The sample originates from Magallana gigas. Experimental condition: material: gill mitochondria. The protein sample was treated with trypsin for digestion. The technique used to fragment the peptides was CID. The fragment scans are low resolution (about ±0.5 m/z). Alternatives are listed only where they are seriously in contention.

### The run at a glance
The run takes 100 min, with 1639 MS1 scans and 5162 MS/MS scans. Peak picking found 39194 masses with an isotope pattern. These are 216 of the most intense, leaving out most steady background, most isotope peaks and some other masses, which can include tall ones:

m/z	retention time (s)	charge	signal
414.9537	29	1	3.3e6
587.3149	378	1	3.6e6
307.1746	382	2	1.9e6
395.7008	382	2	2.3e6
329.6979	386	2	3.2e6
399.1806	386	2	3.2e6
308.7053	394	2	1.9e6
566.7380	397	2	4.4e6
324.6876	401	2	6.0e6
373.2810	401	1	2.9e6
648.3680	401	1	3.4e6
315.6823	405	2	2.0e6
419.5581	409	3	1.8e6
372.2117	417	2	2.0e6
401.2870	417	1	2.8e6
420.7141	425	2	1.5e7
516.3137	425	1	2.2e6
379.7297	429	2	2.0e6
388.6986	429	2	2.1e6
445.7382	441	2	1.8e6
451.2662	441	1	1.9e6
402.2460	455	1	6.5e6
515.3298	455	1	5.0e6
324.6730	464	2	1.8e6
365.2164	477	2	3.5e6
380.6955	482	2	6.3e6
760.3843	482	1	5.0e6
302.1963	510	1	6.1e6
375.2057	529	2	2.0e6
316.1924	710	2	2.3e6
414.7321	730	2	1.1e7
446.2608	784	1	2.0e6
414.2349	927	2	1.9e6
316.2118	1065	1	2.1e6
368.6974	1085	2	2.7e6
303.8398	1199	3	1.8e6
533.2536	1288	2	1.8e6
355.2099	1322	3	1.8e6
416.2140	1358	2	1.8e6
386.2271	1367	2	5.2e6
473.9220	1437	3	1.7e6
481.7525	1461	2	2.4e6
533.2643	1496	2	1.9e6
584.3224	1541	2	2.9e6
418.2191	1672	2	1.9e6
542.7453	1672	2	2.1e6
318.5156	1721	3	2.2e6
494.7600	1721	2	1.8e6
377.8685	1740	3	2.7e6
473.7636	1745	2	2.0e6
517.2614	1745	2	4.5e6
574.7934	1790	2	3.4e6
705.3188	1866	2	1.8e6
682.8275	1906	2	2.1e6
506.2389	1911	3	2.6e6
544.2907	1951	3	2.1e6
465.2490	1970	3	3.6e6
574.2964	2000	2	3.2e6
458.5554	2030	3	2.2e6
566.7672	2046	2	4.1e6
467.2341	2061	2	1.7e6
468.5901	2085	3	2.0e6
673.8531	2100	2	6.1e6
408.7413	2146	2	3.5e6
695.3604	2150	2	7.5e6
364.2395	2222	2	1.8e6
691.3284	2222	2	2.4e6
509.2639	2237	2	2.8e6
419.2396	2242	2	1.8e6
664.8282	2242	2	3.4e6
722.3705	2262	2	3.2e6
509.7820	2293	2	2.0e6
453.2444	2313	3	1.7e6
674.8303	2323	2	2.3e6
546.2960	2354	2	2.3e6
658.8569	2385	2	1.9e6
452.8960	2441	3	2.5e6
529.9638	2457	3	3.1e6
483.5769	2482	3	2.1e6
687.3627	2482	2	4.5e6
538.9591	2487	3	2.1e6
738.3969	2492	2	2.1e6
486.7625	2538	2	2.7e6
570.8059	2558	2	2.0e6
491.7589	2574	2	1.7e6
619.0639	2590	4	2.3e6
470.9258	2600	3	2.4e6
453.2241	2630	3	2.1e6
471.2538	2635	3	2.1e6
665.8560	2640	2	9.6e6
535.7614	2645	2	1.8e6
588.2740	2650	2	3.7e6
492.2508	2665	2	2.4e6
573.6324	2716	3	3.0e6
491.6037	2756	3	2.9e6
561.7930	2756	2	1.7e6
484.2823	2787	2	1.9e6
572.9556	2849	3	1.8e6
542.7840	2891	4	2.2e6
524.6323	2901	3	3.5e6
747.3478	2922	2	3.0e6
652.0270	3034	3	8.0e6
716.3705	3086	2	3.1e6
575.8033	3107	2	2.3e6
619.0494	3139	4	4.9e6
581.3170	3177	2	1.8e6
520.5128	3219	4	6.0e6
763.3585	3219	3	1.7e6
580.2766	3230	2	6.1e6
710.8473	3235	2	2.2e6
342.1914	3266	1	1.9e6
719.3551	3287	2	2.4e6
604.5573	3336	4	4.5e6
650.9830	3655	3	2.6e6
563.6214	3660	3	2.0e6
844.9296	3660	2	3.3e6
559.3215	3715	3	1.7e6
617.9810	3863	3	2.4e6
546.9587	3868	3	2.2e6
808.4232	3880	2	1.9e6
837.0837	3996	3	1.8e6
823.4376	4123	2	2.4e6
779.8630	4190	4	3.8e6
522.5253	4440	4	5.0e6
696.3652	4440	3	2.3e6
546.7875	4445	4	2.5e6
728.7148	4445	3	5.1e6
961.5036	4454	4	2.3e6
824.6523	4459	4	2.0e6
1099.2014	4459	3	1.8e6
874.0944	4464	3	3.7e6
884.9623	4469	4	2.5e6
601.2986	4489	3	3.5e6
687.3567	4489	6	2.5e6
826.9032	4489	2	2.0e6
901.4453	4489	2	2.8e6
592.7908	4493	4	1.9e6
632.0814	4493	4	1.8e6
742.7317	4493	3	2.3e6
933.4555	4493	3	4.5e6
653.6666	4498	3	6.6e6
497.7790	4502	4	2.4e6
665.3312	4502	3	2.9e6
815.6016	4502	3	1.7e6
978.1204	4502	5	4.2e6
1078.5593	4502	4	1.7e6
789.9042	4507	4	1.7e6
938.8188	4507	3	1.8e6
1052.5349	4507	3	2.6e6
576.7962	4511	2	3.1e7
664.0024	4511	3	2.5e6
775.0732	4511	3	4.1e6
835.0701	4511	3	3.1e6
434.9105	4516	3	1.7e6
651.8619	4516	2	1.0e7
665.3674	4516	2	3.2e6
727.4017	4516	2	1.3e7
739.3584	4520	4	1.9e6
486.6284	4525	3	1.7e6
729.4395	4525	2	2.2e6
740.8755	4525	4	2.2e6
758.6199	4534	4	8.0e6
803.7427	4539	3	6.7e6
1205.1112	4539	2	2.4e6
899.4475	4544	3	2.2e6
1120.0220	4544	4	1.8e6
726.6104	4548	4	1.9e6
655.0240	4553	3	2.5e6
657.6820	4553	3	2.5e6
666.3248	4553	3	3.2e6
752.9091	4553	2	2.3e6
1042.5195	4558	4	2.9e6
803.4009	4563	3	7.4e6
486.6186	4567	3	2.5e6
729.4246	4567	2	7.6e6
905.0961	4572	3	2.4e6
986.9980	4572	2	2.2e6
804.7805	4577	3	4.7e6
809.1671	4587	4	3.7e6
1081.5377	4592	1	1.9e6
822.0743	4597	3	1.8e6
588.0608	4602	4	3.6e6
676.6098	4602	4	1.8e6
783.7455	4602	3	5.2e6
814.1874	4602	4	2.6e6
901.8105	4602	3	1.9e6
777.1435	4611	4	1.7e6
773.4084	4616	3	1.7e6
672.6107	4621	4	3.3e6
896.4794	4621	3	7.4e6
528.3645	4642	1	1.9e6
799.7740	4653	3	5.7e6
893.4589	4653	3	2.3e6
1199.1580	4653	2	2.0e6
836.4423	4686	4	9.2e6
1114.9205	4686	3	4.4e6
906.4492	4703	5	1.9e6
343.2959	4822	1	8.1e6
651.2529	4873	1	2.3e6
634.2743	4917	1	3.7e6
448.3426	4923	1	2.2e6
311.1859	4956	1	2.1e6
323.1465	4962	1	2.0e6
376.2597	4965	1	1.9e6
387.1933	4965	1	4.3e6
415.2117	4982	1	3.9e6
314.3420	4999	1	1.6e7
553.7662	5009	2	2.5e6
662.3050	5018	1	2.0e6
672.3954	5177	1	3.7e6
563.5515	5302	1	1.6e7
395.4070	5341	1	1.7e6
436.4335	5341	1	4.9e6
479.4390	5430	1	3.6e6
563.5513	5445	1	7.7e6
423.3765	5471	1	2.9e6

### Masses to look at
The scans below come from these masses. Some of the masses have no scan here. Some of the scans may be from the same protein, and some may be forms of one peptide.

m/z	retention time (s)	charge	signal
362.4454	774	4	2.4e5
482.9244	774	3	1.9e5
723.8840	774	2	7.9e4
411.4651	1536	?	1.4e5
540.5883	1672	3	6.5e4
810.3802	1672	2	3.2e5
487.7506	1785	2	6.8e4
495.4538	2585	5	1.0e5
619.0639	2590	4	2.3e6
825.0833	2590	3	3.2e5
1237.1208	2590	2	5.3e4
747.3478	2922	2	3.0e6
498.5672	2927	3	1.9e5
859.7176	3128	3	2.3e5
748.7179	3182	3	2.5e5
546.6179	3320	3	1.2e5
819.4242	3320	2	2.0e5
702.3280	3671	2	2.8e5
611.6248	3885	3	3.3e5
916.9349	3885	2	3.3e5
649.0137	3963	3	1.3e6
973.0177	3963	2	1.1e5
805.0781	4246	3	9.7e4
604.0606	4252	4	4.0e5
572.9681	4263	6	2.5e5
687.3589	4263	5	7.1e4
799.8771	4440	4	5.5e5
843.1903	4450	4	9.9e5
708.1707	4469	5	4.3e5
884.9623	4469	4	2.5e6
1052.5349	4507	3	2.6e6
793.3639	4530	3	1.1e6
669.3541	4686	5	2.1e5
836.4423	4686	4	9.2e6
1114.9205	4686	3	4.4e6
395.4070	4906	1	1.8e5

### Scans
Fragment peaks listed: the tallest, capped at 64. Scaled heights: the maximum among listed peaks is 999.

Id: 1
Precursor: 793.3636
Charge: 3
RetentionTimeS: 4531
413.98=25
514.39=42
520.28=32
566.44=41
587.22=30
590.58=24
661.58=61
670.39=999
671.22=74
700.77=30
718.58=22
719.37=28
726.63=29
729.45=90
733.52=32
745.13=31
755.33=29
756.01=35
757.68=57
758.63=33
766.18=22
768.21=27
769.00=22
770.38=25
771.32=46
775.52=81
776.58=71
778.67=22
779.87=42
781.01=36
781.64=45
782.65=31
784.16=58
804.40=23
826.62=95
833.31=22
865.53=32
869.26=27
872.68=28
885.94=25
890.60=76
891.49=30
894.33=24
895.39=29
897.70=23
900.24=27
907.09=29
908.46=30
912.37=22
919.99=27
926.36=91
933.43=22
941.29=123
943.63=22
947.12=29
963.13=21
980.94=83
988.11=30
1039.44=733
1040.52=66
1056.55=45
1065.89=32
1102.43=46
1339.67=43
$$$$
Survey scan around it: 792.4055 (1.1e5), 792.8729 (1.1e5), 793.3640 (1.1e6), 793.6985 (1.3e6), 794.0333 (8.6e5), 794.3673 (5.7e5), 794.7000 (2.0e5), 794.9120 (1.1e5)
Fragment ions: {"y4": 566.44, "y5 +Y": 729.45, "y6 +P": 826.62, "y7 +D": 941.29, "y8 +D": 1056.55, "y10 +PW": 1339.67, "y10²⁺": 670.39, "b9": 926.36, "b10 +I": 1039.44, "b16²⁺": 907.09, "b9-H2O": 908.46, "b10 13C": 1040.52}
Possible peptides:
1. DSEGLEHSAIPWDDPYPFFR (prob. 90%)
Source protein: Sperm-associated antigen 17 (CGI_10016510, K1QWS1, Magallana gigas)

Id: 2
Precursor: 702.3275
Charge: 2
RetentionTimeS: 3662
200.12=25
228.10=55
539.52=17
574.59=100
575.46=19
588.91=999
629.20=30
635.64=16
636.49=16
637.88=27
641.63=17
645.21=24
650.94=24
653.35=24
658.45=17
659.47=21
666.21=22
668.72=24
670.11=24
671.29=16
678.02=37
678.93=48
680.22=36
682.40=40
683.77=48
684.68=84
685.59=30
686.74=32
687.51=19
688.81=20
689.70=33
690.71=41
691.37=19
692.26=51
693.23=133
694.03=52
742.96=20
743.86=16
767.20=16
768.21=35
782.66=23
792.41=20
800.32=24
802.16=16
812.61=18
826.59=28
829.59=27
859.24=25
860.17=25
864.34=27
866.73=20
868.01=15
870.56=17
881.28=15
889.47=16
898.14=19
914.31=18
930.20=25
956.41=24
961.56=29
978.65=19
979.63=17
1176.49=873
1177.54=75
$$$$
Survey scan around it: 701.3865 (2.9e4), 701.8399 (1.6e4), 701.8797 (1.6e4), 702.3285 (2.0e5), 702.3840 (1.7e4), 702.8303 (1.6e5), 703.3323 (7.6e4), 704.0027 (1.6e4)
Fragment ions: {"y6": 682.40, "y7 +F": 829.59, "y10 +PSY": 1176.49, "y10²⁺": 588.91, "b2 +NI": 228.10, "a2": 200.12, "p-H2O²⁺": 693.23, "y10 13C": 1177.54}
Possible peptides:
1. NIPSYFDSEFGK (prob. 80%)
Source protein: Sperm-associated antigen 17 (CGI_10016510, K1QWS1, Magallana gigas), if the peptide is right

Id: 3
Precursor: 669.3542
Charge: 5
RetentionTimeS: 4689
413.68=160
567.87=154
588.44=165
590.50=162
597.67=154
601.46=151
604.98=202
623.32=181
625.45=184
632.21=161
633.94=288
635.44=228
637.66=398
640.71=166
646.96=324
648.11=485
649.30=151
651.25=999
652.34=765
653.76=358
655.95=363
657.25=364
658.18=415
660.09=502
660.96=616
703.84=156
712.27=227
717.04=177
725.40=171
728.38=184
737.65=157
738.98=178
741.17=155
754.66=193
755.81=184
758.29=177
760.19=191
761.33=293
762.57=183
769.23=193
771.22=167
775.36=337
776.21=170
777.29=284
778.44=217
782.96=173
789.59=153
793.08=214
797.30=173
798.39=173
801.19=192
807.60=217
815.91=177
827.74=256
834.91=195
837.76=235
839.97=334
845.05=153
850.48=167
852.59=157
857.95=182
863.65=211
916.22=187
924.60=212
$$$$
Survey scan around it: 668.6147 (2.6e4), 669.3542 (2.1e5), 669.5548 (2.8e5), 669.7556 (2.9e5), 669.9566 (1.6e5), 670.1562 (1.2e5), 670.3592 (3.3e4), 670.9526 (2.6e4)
Fragment ions: {"y6": 777.29, "y13²⁺": 775.36, "y14²⁺ or y20³⁺": 839.97}
Possible peptides:
1. VALTGLTVAEYFRDQEGQDVLLFIDNIFR (prob. 90%)
Source protein: ATP synthase subunit beta (A0A8W8M9U1, Magallana gigas)

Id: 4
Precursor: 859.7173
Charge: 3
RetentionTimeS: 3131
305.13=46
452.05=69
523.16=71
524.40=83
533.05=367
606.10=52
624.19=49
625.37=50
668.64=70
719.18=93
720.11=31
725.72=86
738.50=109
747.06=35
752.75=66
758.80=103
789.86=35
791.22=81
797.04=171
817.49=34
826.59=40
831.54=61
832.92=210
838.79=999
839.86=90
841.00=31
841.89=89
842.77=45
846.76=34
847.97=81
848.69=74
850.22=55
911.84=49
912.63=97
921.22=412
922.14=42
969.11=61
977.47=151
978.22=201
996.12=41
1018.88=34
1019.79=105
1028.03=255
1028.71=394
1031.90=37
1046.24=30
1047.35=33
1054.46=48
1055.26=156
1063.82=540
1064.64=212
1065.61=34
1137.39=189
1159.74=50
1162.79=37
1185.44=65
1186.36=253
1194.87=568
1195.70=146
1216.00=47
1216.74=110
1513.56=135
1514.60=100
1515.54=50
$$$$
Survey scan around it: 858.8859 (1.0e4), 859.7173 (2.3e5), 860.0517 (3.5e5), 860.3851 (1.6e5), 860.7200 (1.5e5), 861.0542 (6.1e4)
Fragment ions: {"y5": 625.37, "y6 +I": 738.50, "y9²⁺ +PND": 533.05, "y11²⁺ +RD": 668.64, "y12²⁺ +N": 725.72, "y13²⁺ +E": 789.86, "y15²⁺ +DM[Oxidation]": 921.22, "y17²⁺ +TL": 1028.03, "y18²⁺ +A": 1063.82, "y19²⁺ +F": 1137.39, "y19³⁺": 758.80, "y20²⁺ +D": 1194.87, "b2 +[Acetyl]-M[Oxidation]D": 305.13, "b3 +F": 452.05, "b4 +A": 523.16, "b5 +T": 624.19, "b12": 1513.56, "b19²⁺": 1159.74, "b20²⁺ +L": 1216.00, "b13-H2O²⁺ or y20³⁺": 797.04, "b12 13C": 1514.60}
Possible peptides:
1. [Acetyl]-M[Oxidation]DFATLDM[Oxidation]ENRDPNDINNHLK (prob. 99%)
Source protein: Caveolin (CGI_10028711, K1RAQ0, Magallana gigas)

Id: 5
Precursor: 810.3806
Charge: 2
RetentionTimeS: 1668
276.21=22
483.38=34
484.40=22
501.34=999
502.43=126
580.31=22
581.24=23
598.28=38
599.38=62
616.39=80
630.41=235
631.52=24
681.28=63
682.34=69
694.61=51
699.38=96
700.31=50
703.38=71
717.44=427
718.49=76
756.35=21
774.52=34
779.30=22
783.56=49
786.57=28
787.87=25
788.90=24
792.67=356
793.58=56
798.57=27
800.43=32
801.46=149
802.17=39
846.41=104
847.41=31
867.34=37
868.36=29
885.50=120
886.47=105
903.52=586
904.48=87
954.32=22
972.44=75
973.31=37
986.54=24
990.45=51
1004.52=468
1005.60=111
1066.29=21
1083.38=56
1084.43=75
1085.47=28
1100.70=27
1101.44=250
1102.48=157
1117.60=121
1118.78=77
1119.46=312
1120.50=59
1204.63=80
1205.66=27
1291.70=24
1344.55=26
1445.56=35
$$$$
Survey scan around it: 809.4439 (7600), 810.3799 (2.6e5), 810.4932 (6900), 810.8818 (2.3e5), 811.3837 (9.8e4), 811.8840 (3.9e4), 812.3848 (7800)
Fragment ions: {"y2 +TR": 276.21, "y4 +PQ": 501.34, "y5 +E": 630.41, "y7 +ES": 846.41, "y8 +G": 903.52, "y9 +T": 1004.52, "y10 +L": 1117.60, "y11 +S": 1204.63, "y12 +S": 1291.70, "y13²⁺ +N": 703.38, "b6": 616.39, "b8 +TG": 774.52, "b10 +ES": 990.45, "b11 +E": 1119.46, "b13 +PQ": 1344.55, "b14 +T": 1445.56, "y4-H2O": 483.38, "y9-H2O": 986.54, "b6-H2O": 598.28, "b6-NH3": 599.38, "b8-H2O": 756.35, "b10-H2O": 972.44, "b11-H2O": 1101.44, "b7-H2O or y6-H2O": 699.38, "y6 or b7": 717.44, "b9-H2O or y8-H2O": 885.50, "p-H2O²⁺": 801.46, "y4 13C": 502.43, "y5 13C": 631.52, "y7 13C": 847.41, "y8 13C": 904.48, "b10-H2O 13C": 973.31, "y9 13C": 1005.60, "y10 13C": 1118.78, "b11 13C": 1120.50, "y11 13C": 1205.66}
Possible peptides:
1. VDNSSLTGESEPQTR (prob. 99%)
Source protein: Sodium/potassium-transporting ATPase subunit alpha (CGI_10005591, K1R0L4, Magallana gigas)

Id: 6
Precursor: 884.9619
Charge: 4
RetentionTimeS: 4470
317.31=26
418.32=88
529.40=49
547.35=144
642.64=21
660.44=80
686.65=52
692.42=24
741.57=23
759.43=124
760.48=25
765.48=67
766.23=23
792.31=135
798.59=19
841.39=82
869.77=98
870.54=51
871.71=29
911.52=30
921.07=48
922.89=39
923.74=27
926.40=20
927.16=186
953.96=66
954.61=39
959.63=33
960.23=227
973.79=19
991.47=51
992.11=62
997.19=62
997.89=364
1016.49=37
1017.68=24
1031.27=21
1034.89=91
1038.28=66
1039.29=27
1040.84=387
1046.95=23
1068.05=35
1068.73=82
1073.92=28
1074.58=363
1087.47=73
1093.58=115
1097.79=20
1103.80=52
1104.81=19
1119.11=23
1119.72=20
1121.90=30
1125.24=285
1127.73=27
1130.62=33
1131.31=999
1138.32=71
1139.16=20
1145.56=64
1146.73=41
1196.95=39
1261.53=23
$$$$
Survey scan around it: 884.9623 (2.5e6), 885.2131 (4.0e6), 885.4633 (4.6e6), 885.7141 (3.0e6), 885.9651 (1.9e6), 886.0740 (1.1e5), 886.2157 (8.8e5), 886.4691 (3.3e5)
Fragment ions: {"y3 +GIK": 317.31, "y4 +T": 418.32, "y5 +E": 547.35, "y6 +L": 660.44, "y7 +V": 759.43, "y10 +EQE": 1145.56, "b9": 911.52, "b20²⁺": 1038.28, "b24³⁺": 841.39, "b26³⁺ +QE": 927.16, "b27³⁺ +V": 960.23, "b28³⁺ +L": 997.89, "b29³⁺ +E": 1040.84, "b30³⁺ +T": 1074.58, "b31³⁺ +G": 1093.58, "y5-H2O": 529.40, "y7-H2O": 741.57, "b29-H2O³⁺ or b29-NH3³⁺": 1034.89, "b32-H2O³⁺ or b32-NH3³⁺": 1125.24, "b32³⁺ or y21-H2O²⁺": 1131.31, "y7 13C": 760.48, "y10 13C": 1146.73}
Possible peptides:
1. GPVKTDTVLPIHAEAPAFTEMSVEQEVLETGIK (prob. 99%)
Source protein: ATP synthase subunit beta (A0A8W8M9U1, Magallana gigas)

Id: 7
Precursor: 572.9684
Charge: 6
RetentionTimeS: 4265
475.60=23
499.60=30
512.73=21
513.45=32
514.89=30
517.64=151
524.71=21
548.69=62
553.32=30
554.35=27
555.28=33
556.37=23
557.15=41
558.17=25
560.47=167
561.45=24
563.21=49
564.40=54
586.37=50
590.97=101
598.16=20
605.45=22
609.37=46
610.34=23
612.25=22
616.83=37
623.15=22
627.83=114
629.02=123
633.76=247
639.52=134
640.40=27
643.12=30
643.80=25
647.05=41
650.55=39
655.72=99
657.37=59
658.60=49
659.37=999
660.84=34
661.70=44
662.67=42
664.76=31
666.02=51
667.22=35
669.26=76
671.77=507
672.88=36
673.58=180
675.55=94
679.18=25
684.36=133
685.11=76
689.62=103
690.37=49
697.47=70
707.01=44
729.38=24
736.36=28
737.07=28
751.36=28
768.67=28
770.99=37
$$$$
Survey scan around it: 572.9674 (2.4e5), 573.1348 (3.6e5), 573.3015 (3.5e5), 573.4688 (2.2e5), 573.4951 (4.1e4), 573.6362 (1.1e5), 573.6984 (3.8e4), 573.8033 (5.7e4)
Fragment ions: {"y15³⁺": 590.97, "y18³⁺ +PAQ": 689.62, "b8": 751.36, "b13²⁺": 684.36, "b12²⁺ or y16³⁺": 633.76}
Possible peptides:
1. AAVIHGSDLRDMTPAQIDEVLKNHSEIVFAR (prob. 90%)
Source protein: Sodium/potassium-transporting ATPase subunit alpha (CGI_10005591, K1R0L4, Magallana gigas)

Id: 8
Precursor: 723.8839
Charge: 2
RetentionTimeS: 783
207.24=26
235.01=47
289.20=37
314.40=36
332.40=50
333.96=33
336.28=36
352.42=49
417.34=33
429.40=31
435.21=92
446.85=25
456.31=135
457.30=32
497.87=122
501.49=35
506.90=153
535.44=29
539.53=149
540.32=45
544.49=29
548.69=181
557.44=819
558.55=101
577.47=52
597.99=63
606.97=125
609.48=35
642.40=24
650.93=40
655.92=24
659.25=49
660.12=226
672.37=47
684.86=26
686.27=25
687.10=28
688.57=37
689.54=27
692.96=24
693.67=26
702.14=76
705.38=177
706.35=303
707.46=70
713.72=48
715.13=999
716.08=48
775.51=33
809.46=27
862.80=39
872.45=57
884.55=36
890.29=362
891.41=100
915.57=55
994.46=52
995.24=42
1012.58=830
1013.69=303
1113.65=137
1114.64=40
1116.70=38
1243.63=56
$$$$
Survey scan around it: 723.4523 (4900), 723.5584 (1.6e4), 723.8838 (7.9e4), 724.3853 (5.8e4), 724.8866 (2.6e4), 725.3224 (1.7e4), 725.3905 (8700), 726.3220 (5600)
Fragment ions: {"y3 +KGK": 332.40, "y5 +PK": 557.44, "y6 +D": 672.37, "y9 +GGE": 915.57, "y10 +P": 1012.58, "y10²⁺": 506.90, "y11 +T": 1113.65, "y12²⁺ +V": 606.97, "b2 +YA": 235.01, "b4 +VT": 435.21, "b8": 775.51, "b9 +D": 890.29, "b12 +PKK": 1243.63, "y5-H2O": 539.53, "y10-H2O²⁺": 497.87, "b4-H2O": 417.34, "b9-H2O": 872.45, "a2": 207.24, "p-H2O²⁺": 715.13, "y5 13C": 558.55, "b9 13C": 891.41, "y10 13C": 1013.69, "y11 13C": 1114.64}
Possible peptides:
1. YAVTPGGEDPKKGK (prob. 99%)
Source protein: Sodium/potassium-transporting ATPase subunit alpha (CGI_10005591, K1R0L4, Magallana gigas)

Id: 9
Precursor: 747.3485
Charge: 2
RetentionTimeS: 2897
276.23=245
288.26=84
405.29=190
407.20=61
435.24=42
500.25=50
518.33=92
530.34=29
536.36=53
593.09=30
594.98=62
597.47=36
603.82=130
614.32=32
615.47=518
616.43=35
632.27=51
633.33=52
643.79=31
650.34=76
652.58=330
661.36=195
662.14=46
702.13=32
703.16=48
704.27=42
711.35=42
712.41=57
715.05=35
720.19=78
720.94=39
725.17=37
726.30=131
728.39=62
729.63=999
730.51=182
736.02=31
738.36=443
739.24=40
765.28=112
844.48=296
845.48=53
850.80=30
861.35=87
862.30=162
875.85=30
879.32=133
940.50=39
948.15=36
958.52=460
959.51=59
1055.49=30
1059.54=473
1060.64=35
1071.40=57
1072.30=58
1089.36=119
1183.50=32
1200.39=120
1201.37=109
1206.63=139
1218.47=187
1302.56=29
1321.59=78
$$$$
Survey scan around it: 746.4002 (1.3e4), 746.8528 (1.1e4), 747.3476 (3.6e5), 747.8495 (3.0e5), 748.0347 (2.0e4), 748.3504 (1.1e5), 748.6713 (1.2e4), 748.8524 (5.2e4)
Fragment ions: {"y2 +TR": 276.23, "y3 +E": 405.29, "y5 +PL": 615.47, "y6 +N": 729.63, "y7 +D": 844.48, "y8 +N": 958.52, "y9 +T": 1059.54, "y9²⁺": 530.34, "y10 +F": 1206.63, "y10²⁺": 603.82, "y11 +D": 1321.59, "y11²⁺": 661.36, "b3 +TAD": 288.26, "b4 +F": 435.24, "b5 +T": 536.36, "b6 +N": 650.34, "b7 +D": 765.28, "b8 +N": 879.32, "b10 +PL": 1089.36, "b11 +E": 1218.47, "y4-H2O": 500.25, "y5-H2O": 597.47, "y6-H2O": 711.35, "y6-NH3": 712.41, "y8-H2O": 940.50, "y11-H2O²⁺": 652.58, "b6-H2O": 632.27, "b6-NH3": 633.33, "b8-H2O": 861.35, "b8-NH3": 862.30, "b10-H2O": 1071.40, "b11-H2O": 1200.39, "b12-NH3": 1302.56, "a4": 407.20, "y4 or b5-H2O": 518.33, "p-H2O²⁺": 738.36, "y5 13C": 616.43, "y6 13C": 730.51, "y7 13C": 845.48, "y9 13C": 1060.64, "b11-H2O 13C": 1201.37}
Possible peptides:
1. TADFTNDNPLETR (prob. 99%)
Source protein: Sodium/potassium-transporting ATPase subunit alpha (CGI_10005591, K1R0L4, Magallana gigas)

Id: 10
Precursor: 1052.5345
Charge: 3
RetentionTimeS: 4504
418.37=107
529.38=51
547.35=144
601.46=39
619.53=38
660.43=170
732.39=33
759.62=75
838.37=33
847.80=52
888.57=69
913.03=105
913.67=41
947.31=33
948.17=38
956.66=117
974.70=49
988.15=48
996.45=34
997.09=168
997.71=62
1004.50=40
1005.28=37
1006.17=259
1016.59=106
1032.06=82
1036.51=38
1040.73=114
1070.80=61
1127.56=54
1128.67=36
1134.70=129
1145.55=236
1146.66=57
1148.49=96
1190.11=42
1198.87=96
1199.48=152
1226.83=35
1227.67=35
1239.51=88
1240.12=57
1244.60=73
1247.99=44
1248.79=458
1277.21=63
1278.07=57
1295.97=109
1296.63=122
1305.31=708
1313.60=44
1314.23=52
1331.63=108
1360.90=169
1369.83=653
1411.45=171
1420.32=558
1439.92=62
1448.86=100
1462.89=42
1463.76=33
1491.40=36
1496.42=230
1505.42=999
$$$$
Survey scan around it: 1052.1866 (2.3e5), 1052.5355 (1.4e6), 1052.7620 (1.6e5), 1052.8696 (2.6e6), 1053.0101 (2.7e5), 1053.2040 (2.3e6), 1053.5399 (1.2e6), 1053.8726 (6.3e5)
Compared with scan 6, this peptide measures about 381.24 Da lighter. Shared peaks include scan 6's y4, y5, y6, y7 and y10.
Fragment ions: {"y4": 418.37, "y5 +E": 547.35, "y6 +L": 660.43, "y7 +V": 759.62, "y8 +E": 888.57, "y9 +Q": 1016.59, "y10 +E": 1145.55, "y11 +V": 1244.60, "y12 +S": 1331.63, "y13 +M": 1462.89, "y18²⁺": 1004.50, "b11": 1148.49, "b17²⁺": 913.03, "b18²⁺ +S": 956.66, "b19²⁺ +V": 1006.17, "b21²⁺ +EQ": 1134.70, "b23²⁺ +EV": 1248.79, "b24²⁺ +L": 1305.31, "b25²⁺ +E": 1369.83, "b27²⁺ +TG": 1448.86, "b28²⁺ +I": 1505.42, "y5-H2O": 529.38, "y10-H2O": 1127.56, "b19-H2O²⁺": 997.09, "b22-H2O²⁺": 1190.11, "b25-H2O²⁺": 1360.90, "b28-H2O²⁺": 1496.42, "b22²⁺ or y22-H2O²⁺": 1199.48, "b24-NH3²⁺ or b24-H2O²⁺": 1296.63, "b26-H2O²⁺ or y26-NH3²⁺": 1411.45, "y10 13C": 1146.66}
Possible peptides:
1. TDTVLPIHAEAPAFTEMSVEQEVLETGIK (prob. 99%)
Source protein: ATP synthase subunit beta (A0A8W8M9U1, Magallana gigas)

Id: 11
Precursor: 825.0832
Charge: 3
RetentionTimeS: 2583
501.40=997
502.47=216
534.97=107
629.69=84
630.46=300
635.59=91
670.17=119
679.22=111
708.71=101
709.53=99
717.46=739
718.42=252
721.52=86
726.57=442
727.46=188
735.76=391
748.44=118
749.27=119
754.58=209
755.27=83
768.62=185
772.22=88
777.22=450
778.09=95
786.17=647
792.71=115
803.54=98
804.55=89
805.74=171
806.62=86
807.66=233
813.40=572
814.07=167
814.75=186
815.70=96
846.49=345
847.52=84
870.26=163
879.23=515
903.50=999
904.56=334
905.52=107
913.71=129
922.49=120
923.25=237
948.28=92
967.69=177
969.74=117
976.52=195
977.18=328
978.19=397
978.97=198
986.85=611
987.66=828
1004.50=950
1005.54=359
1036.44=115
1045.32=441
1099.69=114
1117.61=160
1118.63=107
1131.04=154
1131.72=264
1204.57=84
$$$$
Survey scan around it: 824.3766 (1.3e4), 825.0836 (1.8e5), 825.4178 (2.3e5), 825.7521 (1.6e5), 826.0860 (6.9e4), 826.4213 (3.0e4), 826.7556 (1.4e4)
Compared with scan 5, this peptide measures about 853.48 Da heavier. Recurring here: that scan's y4, y5, y7, y8, y9 and y10.
Fragment ions: {"y4": 501.40, "y5 +E": 630.46, "y6 +S": 717.46, "y7 +E": 846.49, "y8 +G": 903.50, "y9 +T": 1004.50, "y10 +L": 1117.61, "y17²⁺": 948.28, "y18²⁺ +G": 976.52, "y19²⁺ +H": 1045.32, "y21²⁺ +TA": 1131.04, "b7": 726.57, "b10²⁺ +KVD": 534.97, "b12²⁺ +NS": 635.59, "b13²⁺ +S": 679.22, "b14²⁺ +L": 735.76, "b15²⁺ +T": 786.17, "b16²⁺ +G": 814.75, "b17²⁺ +E": 879.23, "b18²⁺ +S": 922.49, "b18-H2O²⁺": 913.71, "b19-H2O²⁺": 978.19, "b21²⁺ or y10-H2O": 1099.69, "y4 13C": 502.47, "y6 13C": 718.42, "b7 13C": 727.46, "y7 13C": 847.52, "y8 13C": 904.56, "y9 13C": 1005.54, "y10 13C": 1118.63}
Possible peptides:
1. VITAHGFKVDNSSLTGESEPQTR (prob. 99%)
Source protein: Sodium/potassium-transporting ATPase subunit alpha (CGI_10005591, K1R0L4, Magallana gigas)

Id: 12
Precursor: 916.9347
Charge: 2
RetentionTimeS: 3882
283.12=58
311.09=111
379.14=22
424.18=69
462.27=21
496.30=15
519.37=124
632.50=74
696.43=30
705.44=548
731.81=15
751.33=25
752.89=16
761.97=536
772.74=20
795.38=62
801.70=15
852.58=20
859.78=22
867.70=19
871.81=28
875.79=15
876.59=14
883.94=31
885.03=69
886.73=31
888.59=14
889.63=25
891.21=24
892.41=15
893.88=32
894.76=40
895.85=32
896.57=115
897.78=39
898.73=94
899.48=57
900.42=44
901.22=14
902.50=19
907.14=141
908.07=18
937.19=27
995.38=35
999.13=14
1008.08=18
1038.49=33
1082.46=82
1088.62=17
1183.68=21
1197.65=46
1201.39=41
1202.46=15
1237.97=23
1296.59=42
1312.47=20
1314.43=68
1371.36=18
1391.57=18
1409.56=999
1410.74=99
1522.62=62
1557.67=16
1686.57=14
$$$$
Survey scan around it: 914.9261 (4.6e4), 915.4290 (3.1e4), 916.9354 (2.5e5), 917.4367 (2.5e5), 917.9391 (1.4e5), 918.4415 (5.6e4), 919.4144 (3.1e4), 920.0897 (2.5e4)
Fragment ions: {"y4": 462.27, "y5 +G": 519.37, "y6 +I": 632.50, "y7 +Y": 795.38, "y8 +T": 896.57, "y9 +V": 995.38, "y10 +S": 1082.46, "y11 +D": 1197.65, "y12 +D": 1312.47, "y13 +P": 1409.56, "y13²⁺": 705.44, "y14 +L": 1522.62, "y14²⁺": 761.97, "b2 +FY": 311.09, "b3 +L": 424.18, "b6 +PDD": 751.33, "b8 +SV": 937.19, "b9 +T": 1038.49, "b10 +Y": 1201.39, "b11 +I": 1314.43, "b14 +GGE": 1557.67, "y13-H2O²⁺": 696.43, "b10-H2O": 1183.68, "b11-H2O": 1296.59, "a2": 283.12, "b10 13C": 1202.46, "y13 13C": 1410.74}
Possible peptides:
1. FYLPDDSVTYIGGEEK (prob. 99%)
Source protein: 2-oxoglutarate dehydrogenase, mitochondrial (A0A8W8HLX2, Magallana gigas)

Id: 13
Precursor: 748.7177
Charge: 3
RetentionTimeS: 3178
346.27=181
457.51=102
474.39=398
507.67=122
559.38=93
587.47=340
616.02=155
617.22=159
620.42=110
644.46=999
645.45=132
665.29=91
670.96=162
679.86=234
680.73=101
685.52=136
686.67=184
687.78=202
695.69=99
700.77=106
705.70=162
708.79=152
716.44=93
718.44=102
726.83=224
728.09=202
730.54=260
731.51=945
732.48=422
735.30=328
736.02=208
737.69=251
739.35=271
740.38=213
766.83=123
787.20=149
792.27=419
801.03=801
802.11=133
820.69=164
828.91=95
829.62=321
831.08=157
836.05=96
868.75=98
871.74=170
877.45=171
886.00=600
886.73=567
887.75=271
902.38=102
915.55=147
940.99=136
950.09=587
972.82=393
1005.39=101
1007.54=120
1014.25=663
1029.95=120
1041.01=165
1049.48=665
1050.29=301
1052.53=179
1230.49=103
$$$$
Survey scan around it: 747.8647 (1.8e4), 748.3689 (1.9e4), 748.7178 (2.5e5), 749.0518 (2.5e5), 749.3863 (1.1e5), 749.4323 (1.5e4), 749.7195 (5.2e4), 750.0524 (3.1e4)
Fragment ions: {"y3 +QAK": 346.27, "y4 +Q": 474.39, "y5 +L": 587.47, "y6 +G": 644.46, "y8 +EI": 886.73, "y18²⁺": 1007.54, "b5": 617.22, "b6 +I": 730.54, "b8 +NA": 915.55, "b10²⁺ +SD": 559.38, "b11²⁺ +L": 616.02, "b12²⁺ +Q": 679.86, "b14²⁺ +EI": 801.03, "b15²⁺ +G": 829.62, "b16²⁺ +L": 886.00, "b17²⁺ +Q": 950.09, "b18²⁺ +Q": 1014.25, "b19²⁺ +A": 1049.48, "b15-H2O²⁺": 820.69, "y6 13C": 645.45, "y8 13C": 887.75}
Possible peptides:
1. TEEEKINASDLQEIGLQQAK (prob. 99%)
Source protein: Sperm-associated antigen 17 (CGI_10016510, K1QWS1, Magallana gigas)

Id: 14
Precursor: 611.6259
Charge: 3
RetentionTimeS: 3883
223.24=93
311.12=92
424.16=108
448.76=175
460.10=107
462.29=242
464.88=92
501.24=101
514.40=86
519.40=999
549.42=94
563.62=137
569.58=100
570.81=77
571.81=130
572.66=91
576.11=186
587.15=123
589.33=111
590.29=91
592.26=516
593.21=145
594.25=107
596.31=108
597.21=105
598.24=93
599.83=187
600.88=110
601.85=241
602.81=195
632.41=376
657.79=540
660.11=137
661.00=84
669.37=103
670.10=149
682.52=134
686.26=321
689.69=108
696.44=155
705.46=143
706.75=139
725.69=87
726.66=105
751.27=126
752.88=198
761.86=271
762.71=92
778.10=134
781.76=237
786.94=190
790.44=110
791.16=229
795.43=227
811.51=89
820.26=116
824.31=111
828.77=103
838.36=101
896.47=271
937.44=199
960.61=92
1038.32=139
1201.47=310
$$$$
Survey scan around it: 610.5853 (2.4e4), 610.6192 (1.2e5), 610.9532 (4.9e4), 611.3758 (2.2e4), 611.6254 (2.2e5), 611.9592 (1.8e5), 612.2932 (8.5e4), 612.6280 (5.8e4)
The same neutral mass as scan 12, in a different charge state and at about the same time. The peaks in common include that scan's b10, y4, y5, y6, y7, y8, y13²⁺ and y14²⁺.
Fragment ions: {"y4": 462.29, "y5 +G": 519.40, "y6 +I": 632.41, "y7 +Y": 795.43, "y8 +T": 896.47, "y8²⁺": 448.76, "y13²⁺": 705.46, "y14²⁺ +L": 761.86, "b2 +FY": 311.12, "b6": 751.27, "b7 +S": 838.36, "b8 +V": 937.44, "b10 +TY": 1201.47, "b11²⁺ +I": 657.79, "b12²⁺ +G": 686.26, "y5-H2O": 501.24, "b10-H2O²⁺": 592.26}
Possible peptides:
1. FYLPDDSVTYIGGEEK (prob. 99%)
Source protein: 2-oxoglutarate dehydrogenase, mitochondrial (A0A8W8HLX2, Magallana gigas)

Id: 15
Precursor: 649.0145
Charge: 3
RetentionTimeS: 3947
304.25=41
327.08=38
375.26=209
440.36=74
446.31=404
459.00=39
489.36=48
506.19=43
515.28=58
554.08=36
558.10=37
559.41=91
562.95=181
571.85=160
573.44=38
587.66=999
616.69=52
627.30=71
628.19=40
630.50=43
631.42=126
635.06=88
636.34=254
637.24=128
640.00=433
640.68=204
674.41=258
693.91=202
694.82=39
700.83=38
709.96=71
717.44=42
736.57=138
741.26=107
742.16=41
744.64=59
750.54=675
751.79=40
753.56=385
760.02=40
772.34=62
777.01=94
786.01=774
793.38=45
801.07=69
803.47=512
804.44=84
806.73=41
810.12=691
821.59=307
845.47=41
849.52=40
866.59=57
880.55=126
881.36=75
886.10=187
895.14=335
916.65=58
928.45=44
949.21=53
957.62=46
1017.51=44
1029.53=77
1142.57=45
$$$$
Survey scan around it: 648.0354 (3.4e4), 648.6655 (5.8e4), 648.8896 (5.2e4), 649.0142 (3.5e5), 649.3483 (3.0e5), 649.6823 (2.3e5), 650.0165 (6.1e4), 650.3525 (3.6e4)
Fragment ions: {"y2 +ER": 304.25, "y3 +A": 375.26, "y4 +A": 446.31, "y5 +I": 559.41, "y6 +D": 674.41, "y7 +E": 803.47, "y8 +I": 916.65, "y9 +T": 1017.51, "y10²⁺ +K": 573.44, "y13²⁺ +EGS": 709.96, "y14²⁺ +S": 753.56, "y15²⁺ +I": 810.12, "y16²⁺ +I": 866.59, "y17²⁺ +G": 895.14, "b5": 440.36, "b11": 1029.53, "b11²⁺": 515.28, "b12²⁺ +I": 571.85, "b14²⁺ +ED": 693.91, "b15²⁺ +I": 750.54, "b16²⁺ +A": 786.01, "b17²⁺ +A": 821.59, "b12-H2O²⁺": 562.95, "b16-H2O²⁺": 777.01, "b13²⁺ or y12-H2O²⁺": 636.34, "b18²⁺ or y17-H2O²⁺": 886.10, "y7 13C": 804.44}
Possible peptides:
1. GVGIISEGSKTIEDIAAER (prob. 99%)
Source protein: Sodium/potassium-transporting ATPase subunit alpha (CGI_10005591, K1R0L4, Magallana gigas)

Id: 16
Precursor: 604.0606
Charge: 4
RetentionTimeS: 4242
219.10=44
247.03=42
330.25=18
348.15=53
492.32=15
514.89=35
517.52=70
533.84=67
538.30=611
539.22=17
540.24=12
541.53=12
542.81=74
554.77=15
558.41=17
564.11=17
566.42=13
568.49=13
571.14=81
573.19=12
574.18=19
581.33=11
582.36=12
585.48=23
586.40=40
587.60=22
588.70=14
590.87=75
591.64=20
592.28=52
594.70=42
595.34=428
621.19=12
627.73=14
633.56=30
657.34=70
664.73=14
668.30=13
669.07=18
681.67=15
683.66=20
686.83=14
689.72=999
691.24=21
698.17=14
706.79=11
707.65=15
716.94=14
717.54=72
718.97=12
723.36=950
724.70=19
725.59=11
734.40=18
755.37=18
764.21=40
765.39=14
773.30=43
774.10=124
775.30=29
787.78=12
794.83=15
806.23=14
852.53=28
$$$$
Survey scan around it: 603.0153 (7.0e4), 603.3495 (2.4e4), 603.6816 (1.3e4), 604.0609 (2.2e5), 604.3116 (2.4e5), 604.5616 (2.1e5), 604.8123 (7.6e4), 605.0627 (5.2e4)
Fragment ions: {"y18³⁺": 689.72, "b2 +DM": 247.03, "b3 +T": 348.15, "a2": 219.10, "y19³⁺ or b19³⁺": 723.36}
Possible peptides:
1. DMTPAQIDEVLKNHSEIVFAR (prob. 98%)
Source protein: Sodium/potassium-transporting ATPase subunit alpha (CGI_10005591, K1R0L4, Magallana gigas)

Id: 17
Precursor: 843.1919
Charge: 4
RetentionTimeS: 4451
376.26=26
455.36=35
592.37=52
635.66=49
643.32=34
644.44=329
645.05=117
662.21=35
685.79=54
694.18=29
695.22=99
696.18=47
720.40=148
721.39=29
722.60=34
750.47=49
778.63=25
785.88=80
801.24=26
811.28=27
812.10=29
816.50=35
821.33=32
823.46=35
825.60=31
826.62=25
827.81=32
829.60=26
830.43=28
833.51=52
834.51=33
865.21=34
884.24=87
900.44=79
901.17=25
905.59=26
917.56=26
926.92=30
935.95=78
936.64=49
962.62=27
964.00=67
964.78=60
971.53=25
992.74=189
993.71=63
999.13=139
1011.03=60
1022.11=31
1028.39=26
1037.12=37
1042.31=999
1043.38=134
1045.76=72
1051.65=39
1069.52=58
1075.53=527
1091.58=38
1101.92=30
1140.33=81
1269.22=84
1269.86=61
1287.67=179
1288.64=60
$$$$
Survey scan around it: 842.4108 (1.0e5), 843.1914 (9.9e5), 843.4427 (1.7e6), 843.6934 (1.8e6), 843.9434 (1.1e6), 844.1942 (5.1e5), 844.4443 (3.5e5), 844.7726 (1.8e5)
Fragment ions: {"y4": 376.26, "y6 +DT": 592.37, "y7 +Q": 720.40, "y8 +I": 833.51, "y9 +E": 962.62, "y10 +E": 1091.58, "y12 +PV": 1287.67, "y12²⁺": 644.44, "y18²⁺": 935.95, "b16²⁺": 785.88, "b19²⁺ +AER": 964.00, "b21²⁺ +GV": 1042.31, "b23²⁺ +PV": 1140.33, "b25²⁺ +EE": 1269.22, "b26³⁺ +I": 884.24, "b29³⁺ +QDT": 999.13, "b32³⁺ +SAA": 1075.53, "b21³⁺ or b8-H2O": 695.22, "y19²⁺ or b20²⁺": 992.74, "y7 13C": 721.39, "y8 13C": 834.51, "y12 13C": 1288.64}
Possible peptides:
1. GVGIISEGSKTIEDIAAERGVPVEEIQDTSAAK (prob. 99%)
Source protein: Sodium/potassium-transporting ATPase subunit alpha (CGI_10005591, K1R0L4, Magallana gigas)

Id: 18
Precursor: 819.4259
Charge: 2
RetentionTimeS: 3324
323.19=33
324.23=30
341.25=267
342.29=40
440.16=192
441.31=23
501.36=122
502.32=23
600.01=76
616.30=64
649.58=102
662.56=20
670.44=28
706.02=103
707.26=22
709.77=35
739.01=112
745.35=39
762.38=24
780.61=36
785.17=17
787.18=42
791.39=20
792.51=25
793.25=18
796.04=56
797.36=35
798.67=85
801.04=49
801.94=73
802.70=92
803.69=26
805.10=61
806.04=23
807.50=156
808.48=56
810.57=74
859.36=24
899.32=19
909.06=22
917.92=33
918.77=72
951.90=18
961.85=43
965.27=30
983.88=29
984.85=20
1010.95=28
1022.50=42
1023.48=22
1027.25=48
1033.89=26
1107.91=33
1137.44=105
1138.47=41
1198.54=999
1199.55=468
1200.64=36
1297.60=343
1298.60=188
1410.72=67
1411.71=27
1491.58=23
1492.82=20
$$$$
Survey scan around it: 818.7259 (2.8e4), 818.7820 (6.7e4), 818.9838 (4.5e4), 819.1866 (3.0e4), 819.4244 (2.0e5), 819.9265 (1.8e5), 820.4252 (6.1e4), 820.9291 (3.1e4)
Fragment ions: {"y4": 501.36, "y5 +D": 616.30, "y6 +E": 745.35, "y10": 1198.54, "y11 +V": 1297.60, "y11²⁺": 649.58, "y12 +I": 1410.72, "y12²⁺": 706.02, "b3 +NLI": 341.25, "b4 +V": 440.16, "b9": 1022.50, "b10 +D": 1137.44, "b13 +PEQ": 1491.58, "b3-H2O": 323.19, "p-H2O²⁺": 810.57, "b4 13C": 441.31, "y4 13C": 502.32, "b9 13C": 1023.48, "b10 13C": 1138.47, "y10 13C": 1199.55, "y11 13C": 1298.60, "y12 13C": 1411.71}
Possible peptides:
1. NLIVPENLEDPEQK (prob. 99%)
Source protein: Sperm-associated antigen 17 (CGI_10016510, K1QWS1, Magallana gigas)

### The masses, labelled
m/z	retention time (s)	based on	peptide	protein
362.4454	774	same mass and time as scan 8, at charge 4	YAVTPGGEDPKKGK	Sodium/potassium-transporting ATPase subunit alpha (K1R0L4)
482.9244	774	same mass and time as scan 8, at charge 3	YAVTPGGEDPKKGK	Sodium/potassium-transporting ATPase subunit alpha (K1R0L4)
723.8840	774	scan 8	YAVTPGGEDPKKGK	Sodium/potassium-transporting ATPase subunit alpha (K1R0L4)
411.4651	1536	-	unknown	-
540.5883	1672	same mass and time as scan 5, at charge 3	VDNSSLTGESEPQTR	Sodium/potassium-transporting ATPase subunit alpha (K1R0L4)
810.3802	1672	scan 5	VDNSSLTGESEPQTR	Sodium/potassium-transporting ATPase subunit alpha (K1R0L4)
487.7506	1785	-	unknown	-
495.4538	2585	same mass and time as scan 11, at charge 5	VITAHGFKVDNSSLTGESEPQTR	Sodium/potassium-transporting ATPase subunit alpha (K1R0L4)
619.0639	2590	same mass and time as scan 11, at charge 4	VITAHGFKVDNSSLTGESEPQTR	Sodium/potassium-transporting ATPase subunit alpha (K1R0L4)
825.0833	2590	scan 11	VITAHGFKVDNSSLTGESEPQTR	Sodium/potassium-transporting ATPase subunit alpha (K1R0L4)
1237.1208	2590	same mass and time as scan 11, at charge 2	VITAHGFKVDNSSLTGESEPQTR	Sodium/potassium-transporting ATPase subunit alpha (K1R0L4)
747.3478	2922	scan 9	TADFTNDNPLETR	Sodium/potassium-transporting ATPase subunit alpha (K1R0L4)
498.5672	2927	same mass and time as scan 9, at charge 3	TADFTNDNPLETR	Sodium/potassium-transporting ATPase subunit alpha (K1R0L4)
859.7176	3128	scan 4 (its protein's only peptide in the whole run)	[Acetyl]-M[Oxidation]DFATLDM[Oxidation]ENRDPNDINNHLK	Caveolin (K1RAQ0) (rests on one peptide)
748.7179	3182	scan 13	TEEEKINASDLQEIGLQQAK	Sperm-associated antigen 17 (K1QWS1)
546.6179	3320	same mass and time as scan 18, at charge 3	NLIVPENLEDPEQK	Sperm-associated antigen 17 (K1QWS1)
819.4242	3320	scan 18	NLIVPENLEDPEQK	Sperm-associated antigen 17 (K1QWS1)
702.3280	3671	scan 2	NIPSYFDSEFGK (uncertain)	Sperm-associated antigen 17 (K1QWS1), if the peptide is right
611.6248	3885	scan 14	FYLPDDSVTYIGGEEK	2-oxoglutarate dehydrogenase, mitochondrial (A0A8W8HLX2)
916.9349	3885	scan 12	FYLPDDSVTYIGGEEK	2-oxoglutarate dehydrogenase, mitochondrial (A0A8W8HLX2)
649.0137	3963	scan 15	GVGIISEGSKTIEDIAAER	Sodium/potassium-transporting ATPase subunit alpha (K1R0L4)
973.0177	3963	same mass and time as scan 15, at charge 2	GVGIISEGSKTIEDIAAER	Sodium/potassium-transporting ATPase subunit alpha (K1R0L4)
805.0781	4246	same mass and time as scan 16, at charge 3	DMTPAQIDEVLKNHSEIVFAR	Sodium/potassium-transporting ATPase subunit alpha (K1R0L4)
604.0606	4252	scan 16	DMTPAQIDEVLKNHSEIVFAR	Sodium/potassium-transporting ATPase subunit alpha (K1R0L4)
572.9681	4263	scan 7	AAVIHGSDLRDMTPAQIDEVLKNHSEIVFAR	Sodium/potassium-transporting ATPase subunit alpha (K1R0L4)
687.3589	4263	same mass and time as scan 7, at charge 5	AAVIHGSDLRDMTPAQIDEVLKNHSEIVFAR	Sodium/potassium-transporting ATPase subunit alpha (K1R0L4)
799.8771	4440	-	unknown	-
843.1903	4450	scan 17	GVGIISEGSKTIEDIAAERGVPVEEIQDTSAAK	Sodium/potassium-transporting ATPase subunit alpha (K1R0L4)
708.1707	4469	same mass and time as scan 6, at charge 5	GPVKTDTVLPIHAEAPAFTEMSVEQEVLETGIK	ATP synthase subunit beta (A0A8W8M9U1)
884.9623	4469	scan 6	GPVKTDTVLPIHAEAPAFTEMSVEQEVLETGIK	ATP synthase subunit beta (A0A8W8M9U1)
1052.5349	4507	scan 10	TDTVLPIHAEAPAFTEMSVEQEVLETGIK	ATP synthase subunit beta (A0A8W8M9U1)
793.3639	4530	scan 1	DSEGLEHSAIPWDDPYPFFR	Sperm-associated antigen 17 (K1QWS1)
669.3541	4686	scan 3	VALTGLTVAEYFRDQEGQDVLLFIDNIFR	ATP synthase subunit beta (A0A8W8M9U1)
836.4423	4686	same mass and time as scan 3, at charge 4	VALTGLTVAEYFRDQEGQDVLLFIDNIFR	ATP synthase subunit beta (A0A8W8M9U1)
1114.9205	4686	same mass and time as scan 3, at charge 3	VALTGLTVAEYFRDQEGQDVLLFIDNIFR	ATP synthase subunit beta (A0A8W8M9U1)
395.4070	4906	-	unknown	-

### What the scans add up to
- Scans 1, 13 and 18: 3 peptides of Sperm-associated antigen 17 (CGI_10016510, K1QWS1, Magallana gigas). These scans cover residues 305-318, 595-614 and 1776-1795 of its 2286 residues. Scan 2 may belong here too.
- Scans 3, 6 and 10: 3 peptides of ATP synthase subunit beta (A0A8W8M9U1, Magallana gigas). These scans cover residues 154-186 and 280-308 of its 526 residues.
- Scans 5, 7, 8, 9, 11, 15, 16 and 17: 8 peptides of Sodium/potassium-transporting ATPase subunit alpha (CGI_10005591, K1R0L4, Magallana gigas). These scans cover residues 54-67, 249-284 and 656-719 of its 1050 residues.